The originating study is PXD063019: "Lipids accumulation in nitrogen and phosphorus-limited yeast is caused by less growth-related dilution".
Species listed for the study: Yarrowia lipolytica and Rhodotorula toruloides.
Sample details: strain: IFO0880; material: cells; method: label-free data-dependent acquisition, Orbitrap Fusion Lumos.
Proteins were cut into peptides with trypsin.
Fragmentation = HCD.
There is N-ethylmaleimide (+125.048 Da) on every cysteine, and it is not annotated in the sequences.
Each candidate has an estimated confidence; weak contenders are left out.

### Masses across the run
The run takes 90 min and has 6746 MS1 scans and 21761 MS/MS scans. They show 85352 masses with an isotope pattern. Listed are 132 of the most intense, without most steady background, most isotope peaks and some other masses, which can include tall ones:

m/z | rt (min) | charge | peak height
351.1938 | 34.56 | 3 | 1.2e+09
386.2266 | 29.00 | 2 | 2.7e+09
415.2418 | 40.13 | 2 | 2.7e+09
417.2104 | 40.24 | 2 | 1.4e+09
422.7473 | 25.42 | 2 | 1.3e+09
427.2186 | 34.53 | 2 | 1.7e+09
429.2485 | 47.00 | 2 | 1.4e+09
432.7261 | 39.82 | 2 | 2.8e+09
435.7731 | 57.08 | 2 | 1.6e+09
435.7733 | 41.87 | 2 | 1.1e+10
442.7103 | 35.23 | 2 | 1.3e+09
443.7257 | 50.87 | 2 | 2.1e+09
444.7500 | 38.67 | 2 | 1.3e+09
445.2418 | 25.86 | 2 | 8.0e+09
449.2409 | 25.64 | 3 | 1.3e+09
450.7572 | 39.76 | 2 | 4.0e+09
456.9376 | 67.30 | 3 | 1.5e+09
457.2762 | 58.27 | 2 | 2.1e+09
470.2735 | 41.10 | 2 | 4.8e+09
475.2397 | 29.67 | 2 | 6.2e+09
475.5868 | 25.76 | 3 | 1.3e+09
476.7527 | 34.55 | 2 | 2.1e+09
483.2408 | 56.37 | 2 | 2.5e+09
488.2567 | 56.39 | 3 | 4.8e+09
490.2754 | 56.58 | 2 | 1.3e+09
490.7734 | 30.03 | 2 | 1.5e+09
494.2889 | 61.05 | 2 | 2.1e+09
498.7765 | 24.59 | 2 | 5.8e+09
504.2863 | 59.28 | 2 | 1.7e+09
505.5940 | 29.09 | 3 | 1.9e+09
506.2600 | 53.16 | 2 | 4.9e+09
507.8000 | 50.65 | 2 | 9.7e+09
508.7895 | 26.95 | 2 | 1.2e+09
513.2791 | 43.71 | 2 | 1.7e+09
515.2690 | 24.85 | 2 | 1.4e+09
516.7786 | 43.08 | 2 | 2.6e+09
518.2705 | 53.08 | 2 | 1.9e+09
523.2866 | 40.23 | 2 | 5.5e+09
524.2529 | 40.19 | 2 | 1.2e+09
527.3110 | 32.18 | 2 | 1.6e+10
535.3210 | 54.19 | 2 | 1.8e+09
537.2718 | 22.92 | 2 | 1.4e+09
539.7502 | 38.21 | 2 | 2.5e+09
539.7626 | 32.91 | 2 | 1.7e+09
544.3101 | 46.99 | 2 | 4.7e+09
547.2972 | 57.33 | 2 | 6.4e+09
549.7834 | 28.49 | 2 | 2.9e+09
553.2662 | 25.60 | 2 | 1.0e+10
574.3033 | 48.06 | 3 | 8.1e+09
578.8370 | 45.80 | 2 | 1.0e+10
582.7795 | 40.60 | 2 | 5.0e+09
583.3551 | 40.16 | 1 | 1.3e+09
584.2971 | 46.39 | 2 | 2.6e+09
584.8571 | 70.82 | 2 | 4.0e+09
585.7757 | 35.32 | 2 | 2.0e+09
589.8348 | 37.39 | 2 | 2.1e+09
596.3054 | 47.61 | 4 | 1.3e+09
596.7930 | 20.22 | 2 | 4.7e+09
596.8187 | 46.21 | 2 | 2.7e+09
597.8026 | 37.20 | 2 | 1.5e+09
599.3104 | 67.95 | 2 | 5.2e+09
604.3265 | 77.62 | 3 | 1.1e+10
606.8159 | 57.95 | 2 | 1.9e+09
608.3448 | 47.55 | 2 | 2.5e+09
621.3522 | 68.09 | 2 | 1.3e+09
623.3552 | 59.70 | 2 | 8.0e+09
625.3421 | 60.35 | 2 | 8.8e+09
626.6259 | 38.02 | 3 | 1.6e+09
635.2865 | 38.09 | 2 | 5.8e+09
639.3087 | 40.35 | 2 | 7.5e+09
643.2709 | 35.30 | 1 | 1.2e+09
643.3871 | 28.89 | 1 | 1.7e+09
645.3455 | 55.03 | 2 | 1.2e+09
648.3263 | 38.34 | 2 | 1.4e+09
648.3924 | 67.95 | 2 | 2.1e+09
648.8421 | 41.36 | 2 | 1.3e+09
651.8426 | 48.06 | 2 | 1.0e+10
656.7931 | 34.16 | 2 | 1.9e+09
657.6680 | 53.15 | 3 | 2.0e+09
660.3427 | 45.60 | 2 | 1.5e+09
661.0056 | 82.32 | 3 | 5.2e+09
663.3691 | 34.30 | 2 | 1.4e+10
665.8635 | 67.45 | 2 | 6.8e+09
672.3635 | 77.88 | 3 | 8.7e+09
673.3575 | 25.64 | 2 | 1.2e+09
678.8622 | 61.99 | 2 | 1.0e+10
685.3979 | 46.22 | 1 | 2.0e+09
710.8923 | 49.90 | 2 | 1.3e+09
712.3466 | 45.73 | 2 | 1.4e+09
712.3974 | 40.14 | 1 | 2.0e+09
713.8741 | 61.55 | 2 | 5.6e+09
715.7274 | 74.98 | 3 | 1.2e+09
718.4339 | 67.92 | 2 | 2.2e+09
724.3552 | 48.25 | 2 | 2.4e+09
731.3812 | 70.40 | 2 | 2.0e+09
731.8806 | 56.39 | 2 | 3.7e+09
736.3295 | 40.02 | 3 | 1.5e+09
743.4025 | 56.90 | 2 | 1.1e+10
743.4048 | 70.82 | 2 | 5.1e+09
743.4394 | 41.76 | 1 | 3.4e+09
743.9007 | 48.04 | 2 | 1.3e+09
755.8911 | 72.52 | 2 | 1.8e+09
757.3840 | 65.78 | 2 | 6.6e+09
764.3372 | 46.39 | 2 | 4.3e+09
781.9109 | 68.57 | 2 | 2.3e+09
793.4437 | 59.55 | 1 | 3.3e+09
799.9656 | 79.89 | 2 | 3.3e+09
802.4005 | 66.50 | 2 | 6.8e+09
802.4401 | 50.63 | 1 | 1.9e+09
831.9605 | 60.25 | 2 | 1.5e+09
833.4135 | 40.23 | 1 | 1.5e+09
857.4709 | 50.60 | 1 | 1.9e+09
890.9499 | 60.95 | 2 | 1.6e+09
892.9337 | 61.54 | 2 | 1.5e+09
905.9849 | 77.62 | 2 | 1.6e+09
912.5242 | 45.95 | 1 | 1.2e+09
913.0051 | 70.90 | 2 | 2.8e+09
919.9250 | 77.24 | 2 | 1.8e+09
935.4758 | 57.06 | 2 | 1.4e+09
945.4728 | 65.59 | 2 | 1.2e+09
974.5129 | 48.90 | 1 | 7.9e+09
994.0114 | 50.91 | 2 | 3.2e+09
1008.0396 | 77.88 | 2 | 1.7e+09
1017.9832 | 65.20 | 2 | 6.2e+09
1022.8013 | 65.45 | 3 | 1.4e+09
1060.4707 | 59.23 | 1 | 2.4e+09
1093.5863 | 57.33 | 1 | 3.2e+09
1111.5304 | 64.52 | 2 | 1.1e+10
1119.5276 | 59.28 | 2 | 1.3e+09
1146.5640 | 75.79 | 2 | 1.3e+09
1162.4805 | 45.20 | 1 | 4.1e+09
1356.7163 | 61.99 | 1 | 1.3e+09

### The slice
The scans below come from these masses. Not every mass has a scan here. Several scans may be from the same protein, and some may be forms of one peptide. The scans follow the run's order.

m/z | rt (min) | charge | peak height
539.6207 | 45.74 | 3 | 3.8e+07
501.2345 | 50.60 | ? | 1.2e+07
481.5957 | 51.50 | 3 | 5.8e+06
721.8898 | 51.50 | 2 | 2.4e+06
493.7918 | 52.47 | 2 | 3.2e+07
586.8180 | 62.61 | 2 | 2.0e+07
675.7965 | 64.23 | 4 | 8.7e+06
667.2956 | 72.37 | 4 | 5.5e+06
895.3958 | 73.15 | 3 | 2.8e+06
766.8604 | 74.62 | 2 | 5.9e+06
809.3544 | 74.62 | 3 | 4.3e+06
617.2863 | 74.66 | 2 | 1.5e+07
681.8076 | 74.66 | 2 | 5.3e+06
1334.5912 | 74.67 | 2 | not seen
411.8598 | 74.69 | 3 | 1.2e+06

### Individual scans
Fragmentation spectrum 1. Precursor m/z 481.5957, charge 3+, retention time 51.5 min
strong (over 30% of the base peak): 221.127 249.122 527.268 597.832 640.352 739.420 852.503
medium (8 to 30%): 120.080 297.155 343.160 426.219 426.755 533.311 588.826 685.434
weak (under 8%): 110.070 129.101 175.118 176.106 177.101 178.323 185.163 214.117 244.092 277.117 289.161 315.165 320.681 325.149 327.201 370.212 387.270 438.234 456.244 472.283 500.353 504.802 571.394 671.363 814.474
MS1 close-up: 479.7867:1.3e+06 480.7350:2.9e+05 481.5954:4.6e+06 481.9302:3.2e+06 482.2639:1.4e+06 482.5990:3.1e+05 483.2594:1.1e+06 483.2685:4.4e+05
Potential peptides: {"TFEGGVLVITHNR": "99%"}
Protein: Elongation factor 3 (RHTO0S_07e00760g, A0A061AZA9)
Labelled peaks:
H immonium 110.07
F immonium 120.08
y1 175.12
internal GGV 214.12
a2 221.13
internal EGG 244.09
b2 249.12
internal FE 277.12
y2 289.16
y5^2+ 320.68
internal GGVL 327.20
internal EGGV 343.16
y6^2+ 370.21
y3 426.22
y7^2+ 426.76
y9^2+ 504.80
y4 527.27
y10^2+ 533.31
y11-H2O^2+ 588.83
y11^2+ 597.83
y5 640.35
y12^2+ 671.36
y6 739.42
y7 852.50

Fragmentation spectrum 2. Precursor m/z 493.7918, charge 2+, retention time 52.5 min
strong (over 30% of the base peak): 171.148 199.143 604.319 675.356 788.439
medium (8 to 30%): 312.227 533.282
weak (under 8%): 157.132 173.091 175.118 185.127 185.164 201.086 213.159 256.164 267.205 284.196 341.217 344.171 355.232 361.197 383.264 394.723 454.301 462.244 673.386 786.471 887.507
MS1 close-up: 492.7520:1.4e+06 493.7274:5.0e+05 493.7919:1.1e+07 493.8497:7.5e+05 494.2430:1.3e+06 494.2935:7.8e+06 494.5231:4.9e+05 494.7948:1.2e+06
Potential peptides: {"VVLAAATWR": "99%"}
Protein: Elongation factor 3 (RHTO0S_07e00760g, A0A061AZA9)
Labelled peaks:
internal LA-CO 157.13
a2 171.15
internal AT 173.09
y1 175.12
internal LA 185.13
internal VL-CO 185.16
b2 199.14
internal VL 213.16
internal LAA 256.16
internal VLA 284.20
b3 312.23
y2-NH3 344.17
internal VLAA 355.23
y2 361.20
b4 383.26
y7^2+ 394.72
b5 454.30
y3 462.24
y4 533.28
y5 604.32
y6 675.36
y7 788.44
y8 887.51

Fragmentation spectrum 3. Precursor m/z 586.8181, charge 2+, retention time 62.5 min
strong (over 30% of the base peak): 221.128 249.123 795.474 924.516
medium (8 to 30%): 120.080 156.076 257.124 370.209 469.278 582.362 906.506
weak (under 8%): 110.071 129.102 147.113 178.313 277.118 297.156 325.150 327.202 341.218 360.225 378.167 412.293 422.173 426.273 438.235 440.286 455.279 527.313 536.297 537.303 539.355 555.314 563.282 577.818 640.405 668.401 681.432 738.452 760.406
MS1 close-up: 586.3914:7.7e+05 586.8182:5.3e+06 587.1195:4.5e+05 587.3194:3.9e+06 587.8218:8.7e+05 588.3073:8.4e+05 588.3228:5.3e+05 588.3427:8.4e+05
Against scan 1, the neutral mass is about 270.14 Da lighter. Shared peaks include that scan's b2. Moved by the same mass: scan 1's y3 to 156.08 (y1 here), y4 to 257.12 (y2 here), y5 to 370.21 (y3 here), y6 to 469.28 (y4 here), y7 to 582.36 (y5 here).
Potential peptides: {"TFEGGVLVITH": "99%"}
Protein: Elongation factor 3 (RHTO0S_07e00760g, A0A061AZA9)
Labelled peaks:
H immonium 110.07
F immonium 120.08
y1 156.08
a2 221.13
b2 249.12
y2 257.12
internal FE 277.12
internal GGVL 327.20
y6^2+ 341.22
y3 370.21
b3 378.17
y4 469.28
y10^2+ 536.30
parent-H2O^2+ 577.82
y5 582.36
y6 681.43
y7 738.45
y8 795.47
y9-H2O 906.51
y9 924.52

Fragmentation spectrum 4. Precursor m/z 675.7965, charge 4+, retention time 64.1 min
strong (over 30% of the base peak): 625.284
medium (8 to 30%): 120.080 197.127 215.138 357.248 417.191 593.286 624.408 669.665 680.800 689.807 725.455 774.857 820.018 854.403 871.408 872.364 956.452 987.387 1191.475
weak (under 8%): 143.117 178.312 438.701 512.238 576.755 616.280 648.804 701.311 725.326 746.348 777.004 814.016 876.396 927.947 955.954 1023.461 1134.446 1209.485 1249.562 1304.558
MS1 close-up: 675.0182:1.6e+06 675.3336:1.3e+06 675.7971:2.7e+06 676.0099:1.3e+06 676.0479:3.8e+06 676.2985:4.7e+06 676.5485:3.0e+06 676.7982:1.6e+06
Potential peptides: {"EIESHFM[Oxidation]DFGLEPEFTTHNTM[Oxidation]R": "90%"}
Protein: Elongation factor 3 (RHTO0S_07e00760g, A0A061AZA9)
Labelled peaks:
F immonium 120.08
a2 215.14
y10^3+ 417.19
y7^2+ 438.70
y8^2+ 512.24
y9^2+ 576.76
y10-CH4SO^2+ 593.29
y10-H2O^2+ 616.28
y10^2+ 625.28
y11-H2O^2+ 680.80
y11^2+ 689.81
b6-H2O 725.33
y12^2+ 746.35
y13^2+ 774.86
y19^3+ 777.00
y20^3+ 820.02
b7-H2O 872.36
y7 876.40
b8-H2O 987.39
y8 1023.46
b9-H2O 1134.45
b10-H2O 1191.48
b10 1209.49
y10 1249.56
b11-H2O 1304.56

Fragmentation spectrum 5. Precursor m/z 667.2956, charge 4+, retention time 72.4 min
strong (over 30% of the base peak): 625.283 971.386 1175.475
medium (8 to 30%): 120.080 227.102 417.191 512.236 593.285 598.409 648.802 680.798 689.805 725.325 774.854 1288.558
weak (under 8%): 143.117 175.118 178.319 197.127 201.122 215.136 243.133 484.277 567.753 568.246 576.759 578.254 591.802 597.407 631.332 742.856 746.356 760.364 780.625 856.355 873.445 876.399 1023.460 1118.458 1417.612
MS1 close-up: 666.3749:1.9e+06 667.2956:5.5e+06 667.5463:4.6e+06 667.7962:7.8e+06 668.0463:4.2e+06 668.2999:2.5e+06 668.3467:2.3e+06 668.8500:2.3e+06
Potential peptides: {"[Glu->pyro-Glu]-EIESHFMDFGLEPEFTTHNTM[Oxidation]R": "45%", "[Glu->pyro-Glu]-EIESHFMDFGLEPEFTTH[Oxidation]NTMR": "10%"}
The site of the modification is ambiguous.
Protein: Elongation factor 3 (RHTO0S_07e00760g, A0A061AZA9), if the peptide is right
Labelled peaks under the best match:
F immonium 120.08
y1 175.12
a2 197.13
internal IE-CO 215.14
internal EP 227.10
internal IE 243.13
y10^3+ 417.19
y8^2+ 512.24
y9-H2O^2+ 567.75
y9-NH3^2+ 568.25
y9^2+ 576.76
b5 578.25
y10-CH4SO^2+ 593.29
y10^2+ 625.28
y11-H2O^2+ 680.80
y11^2+ 689.81
b6 725.33
y13-CH4SO^2+ 742.86
y12^2+ 746.36
y13^2+ 774.85
b7 856.36
y7 876.40
b8 971.39
y8 1023.46
b9 1118.46
b10 1175.48
b11 1288.56
b12 1417.61

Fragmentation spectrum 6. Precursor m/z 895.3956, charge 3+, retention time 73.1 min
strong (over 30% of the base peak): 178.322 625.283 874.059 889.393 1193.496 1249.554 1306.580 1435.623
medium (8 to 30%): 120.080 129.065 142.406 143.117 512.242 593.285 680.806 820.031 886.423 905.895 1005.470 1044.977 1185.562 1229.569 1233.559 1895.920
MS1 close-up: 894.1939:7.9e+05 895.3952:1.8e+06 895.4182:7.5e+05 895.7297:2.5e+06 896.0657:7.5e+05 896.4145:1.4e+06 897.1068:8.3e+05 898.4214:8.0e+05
Compared with scan 4, this peptide measures about 15.99 Da lighter. Recurring here: scan 4's y8^2+, y10 and y10^2+. Shifted by that mass: scan 4's b10 to 1193.50.
Potential peptides: {"EIESHFMDFGLEPEFTTHNTM[Oxidation]R": "90%"}
Protein: Elongation factor 3 (RHTO0S_07e00760g, A0A061AZA9)
Labelled peaks:
F immonium 120.08
y8^2+ 512.24
y10-CH4SO^2+ 593.29
y10^2+ 625.28
y11-H2O^2+ 680.81
parent-H2O^3+ 889.39
y15^2+ 905.90
y8-H2O 1005.47
y17^2+ 1044.98
y10-CH4SO 1185.56
b10 1193.50
y10 1249.55
b11 1306.58
b12 1435.62

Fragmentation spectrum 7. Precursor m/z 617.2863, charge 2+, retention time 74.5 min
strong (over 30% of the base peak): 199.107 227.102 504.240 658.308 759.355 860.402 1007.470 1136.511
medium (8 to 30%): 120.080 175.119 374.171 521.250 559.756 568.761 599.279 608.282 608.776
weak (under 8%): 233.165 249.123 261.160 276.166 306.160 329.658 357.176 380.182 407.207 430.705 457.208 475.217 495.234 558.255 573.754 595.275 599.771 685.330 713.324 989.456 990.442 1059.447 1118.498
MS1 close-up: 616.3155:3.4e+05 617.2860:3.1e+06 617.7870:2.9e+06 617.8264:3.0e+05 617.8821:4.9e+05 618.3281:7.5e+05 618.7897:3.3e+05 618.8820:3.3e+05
Potential peptides: {"PEFTTHNTMR": "99%"}
Protein: Elongation factor 3 (RHTO0S_07e00760g, A0A061AZA9)
Labelled peaks:
F immonium 120.08
y1 175.12
a2 199.11
b2 227.10
internal FT 249.12
y2 306.16
y5^2+ 329.66
b3 374.17
y6^2+ 380.18
y3 407.21
y7^2+ 430.71
b4-H2O 457.21
b4 475.22
y8-H2O^2+ 495.23
y8^2+ 504.24
y4 521.25
b5-H2O 558.26
y9-H2O^2+ 559.76
y9^2+ 568.76
parent-H2O^2+ 608.28
parent-NH3^2+ 608.78
y5 658.31
a6 685.33
b6 713.32
y6 759.36
y7 860.40
y8-H2O 989.46
y8-NH3 990.44
y8 1007.47
b9 1059.45
y9-H2O 1118.50
y9 1136.51

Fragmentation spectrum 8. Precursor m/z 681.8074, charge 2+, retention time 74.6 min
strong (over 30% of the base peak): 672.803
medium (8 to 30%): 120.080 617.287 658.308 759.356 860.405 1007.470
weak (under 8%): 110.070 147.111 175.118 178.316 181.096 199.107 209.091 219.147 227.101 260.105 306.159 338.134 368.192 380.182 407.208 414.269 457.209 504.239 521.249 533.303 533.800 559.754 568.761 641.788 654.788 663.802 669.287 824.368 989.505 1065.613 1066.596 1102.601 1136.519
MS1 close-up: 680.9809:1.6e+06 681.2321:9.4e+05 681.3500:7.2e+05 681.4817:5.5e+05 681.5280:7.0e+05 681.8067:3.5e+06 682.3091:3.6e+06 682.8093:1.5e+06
Compared with scan 7, the neutral mass is about 129.04 Da heavier. The two peak together, so the shorter may have broken off the longer in the ion source. Shared peaks include that scan's y5, y6, y6^2+, y7, y8, y8^2+, y9 and y9^2+.
Potential peptides: {"EPEFTTHNTMR": "99%"}
Protein: Elongation factor 3 (RHTO0S_07e00760g, A0A061AZA9)
Labelled peaks:
H immonium 110.07
F immonium 120.08
y1 175.12
a2 199.11
b2-H2O 209.09
b2 227.10
y2 306.16
b3-H2O 338.13
y6^2+ 380.18
y3 407.21
y8^2+ 504.24
y4 521.25
y9-H2O^2+ 559.75
y9^2+ 568.76
y10^2+ 617.29
y5 658.31
parent-H2O^2+ 672.80
y6 759.36
y7 860.41
y8 1007.47
y9 1136.52

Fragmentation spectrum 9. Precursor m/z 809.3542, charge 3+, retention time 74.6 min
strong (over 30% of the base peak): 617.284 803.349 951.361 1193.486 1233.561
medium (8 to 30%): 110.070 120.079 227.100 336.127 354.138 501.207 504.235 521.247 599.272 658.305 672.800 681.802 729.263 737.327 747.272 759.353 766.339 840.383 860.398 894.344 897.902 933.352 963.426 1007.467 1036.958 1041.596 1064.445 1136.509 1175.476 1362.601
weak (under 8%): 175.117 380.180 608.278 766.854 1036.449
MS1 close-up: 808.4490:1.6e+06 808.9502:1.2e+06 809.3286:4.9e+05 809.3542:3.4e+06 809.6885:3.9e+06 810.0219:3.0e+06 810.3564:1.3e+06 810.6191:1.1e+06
Against scan 8, this peptide measures about 1063.44 Da heavier. Shared peaks include that scan's y5, y6, y6^2+, y7, y8, y8^2+, y9 and y10^2+.
Potential peptides: {"ESHFMDFGLEPEFTTHNTMR": "99%"}
Protein: Elongation factor 3 (RHTO0S_07e00760g, A0A061AZA9)
Labelled peaks:
H immonium 110.07
F immonium 120.08
y1 175.12
internal EP 227.10
b3-H2O 336.13
b3 354.14
y6^2+ 380.18
b4 501.21
y8^2+ 504.24
y4 521.25
y10-H2O^2+ 608.28
y10^2+ 617.28
y5 658.31
y11-H2O^2+ 672.80
y11^2+ 681.80
b6-H2O 729.26
y18^3+ 737.33
b6 747.27
y6 759.35
y19^3+ 766.34
y13^2+ 766.85
parent-H2O^3+ 803.35
y14^2+ 840.38
y7 860.40
b7 894.34
y15^2+ 897.90
b8-H2O 933.35
b8 951.36
y16^2+ 963.43
y8 1007.47
a9 1036.45
y17^2+ 1036.96
b9 1064.45
y9 1136.51
b10-H2O 1175.48
b10 1193.49
y10 1233.56
y11 1362.60

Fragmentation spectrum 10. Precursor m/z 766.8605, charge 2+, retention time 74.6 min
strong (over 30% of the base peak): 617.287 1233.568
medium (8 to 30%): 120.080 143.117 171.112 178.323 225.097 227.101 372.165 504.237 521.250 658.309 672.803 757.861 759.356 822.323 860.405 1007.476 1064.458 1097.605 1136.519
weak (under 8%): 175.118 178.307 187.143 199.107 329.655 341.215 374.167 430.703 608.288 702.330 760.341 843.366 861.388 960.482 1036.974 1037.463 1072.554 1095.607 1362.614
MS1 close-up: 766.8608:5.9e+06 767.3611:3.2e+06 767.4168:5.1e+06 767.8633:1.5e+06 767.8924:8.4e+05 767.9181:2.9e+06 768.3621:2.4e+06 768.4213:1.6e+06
Compared with scan 8, the neutral mass is about 170.11 Da heavier. Shared peaks include scan 8's y4, y5, y6, y7, y8, y8^2+, y9 and y10^2+.
Potential peptides: {"GLEPEFTTHNTMR": "99%"}
Protein: Elongation factor 3 (RHTO0S_07e00760g, A0A061AZA9)
Labelled peaks:
F immonium 120.08
a2 143.12
b2 171.11
y1 175.12
internal EP-CO 199.11
internal EP 227.10
y7^2+ 430.70
y8^2+ 504.24
y4 521.25
y10-H2O^2+ 608.29
y10^2+ 617.29
y5 658.31
y11-H2O^2+ 672.80
parent-H2O^2+ 757.86
y6 759.36
y7-NH3 843.37
y7 860.41
y8 1007.48
y9 1136.52
y10 1233.57
y11 1362.61

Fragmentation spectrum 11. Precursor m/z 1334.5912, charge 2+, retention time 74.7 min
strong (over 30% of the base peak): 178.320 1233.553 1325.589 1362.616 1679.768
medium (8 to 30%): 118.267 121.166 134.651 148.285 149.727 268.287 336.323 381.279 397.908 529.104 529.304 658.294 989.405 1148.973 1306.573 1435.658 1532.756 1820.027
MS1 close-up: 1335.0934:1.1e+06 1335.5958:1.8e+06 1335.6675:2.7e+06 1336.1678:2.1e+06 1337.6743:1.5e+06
Compared with scan 9, the neutral mass is about 242.13 Da heavier. The peaks in common include scan 9's y10 and y11. Moved by the same mass: scan 9's b6 to 989.41 (b8 here), b9 to 1306.57 (b11 here).
Potential peptides: {"EIESHFMDFGLEPEFTTHNTMR": "60%"}
Protein: Elongation factor 3 (RHTO0S_07e00760g, A0A061AZA9), if the peptide is right
Labelled peaks:
b8 989.41
y10 1233.55
b11 1306.57
parent-H2O^2+ 1325.59
y11 1362.62
y14 1679.77

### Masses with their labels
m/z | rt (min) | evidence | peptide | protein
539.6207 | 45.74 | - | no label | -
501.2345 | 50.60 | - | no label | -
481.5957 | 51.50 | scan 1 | TFEGGVLVITHNR | Elongation factor 3 (A0A061AZA9)
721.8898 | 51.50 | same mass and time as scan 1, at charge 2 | TFEGGVLVITHNR | Elongation factor 3 (A0A061AZA9)
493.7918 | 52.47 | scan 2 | VVLAAATWR | Elongation factor 3 (A0A061AZA9)
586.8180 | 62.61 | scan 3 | TFEGGVLVITH | Elongation factor 3 (A0A061AZA9)
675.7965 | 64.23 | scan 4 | EIESHFM[Oxidation]DFGLEPEFTTHNTM[Oxidation]R | Elongation factor 3 (A0A061AZA9)
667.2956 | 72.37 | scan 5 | [Glu->pyro-Glu]-EIESHFMDFGLEPEFTTHNTM[Oxidation]R (only a guess) | Elongation factor 3 (A0A061AZA9), if the peptide is right
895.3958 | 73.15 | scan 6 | EIESHFMDFGLEPEFTTHNTM[Oxidation]R | Elongation factor 3 (A0A061AZA9)
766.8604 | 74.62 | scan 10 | GLEPEFTTHNTMR | Elongation factor 3 (A0A061AZA9)
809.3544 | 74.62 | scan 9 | ESHFMDFGLEPEFTTHNTMR | Elongation factor 3 (A0A061AZA9)
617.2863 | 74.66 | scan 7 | PEFTTHNTMR | Elongation factor 3 (A0A061AZA9)
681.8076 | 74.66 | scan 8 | EPEFTTHNTMR | Elongation factor 3 (A0A061AZA9)
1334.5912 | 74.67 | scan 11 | EIESHFMDFGLEPEFTTHNTMR (uncertain) | Elongation factor 3 (A0A061AZA9), if the peptide is right
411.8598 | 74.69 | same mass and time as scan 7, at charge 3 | PEFTTHNTMR | Elongation factor 3 (A0A061AZA9)

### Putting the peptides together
- Scans 1, 2, 3, 4, 6, 7, 8, 9 and 10: 8 peptides of Elongation factor 3 (RHTO0S_07e00760g, A0A061AZA9). These scans cover residues 904-925, 935-943 and 971-983 of its 1073 residues. Scans 5 and 11 may belong here too.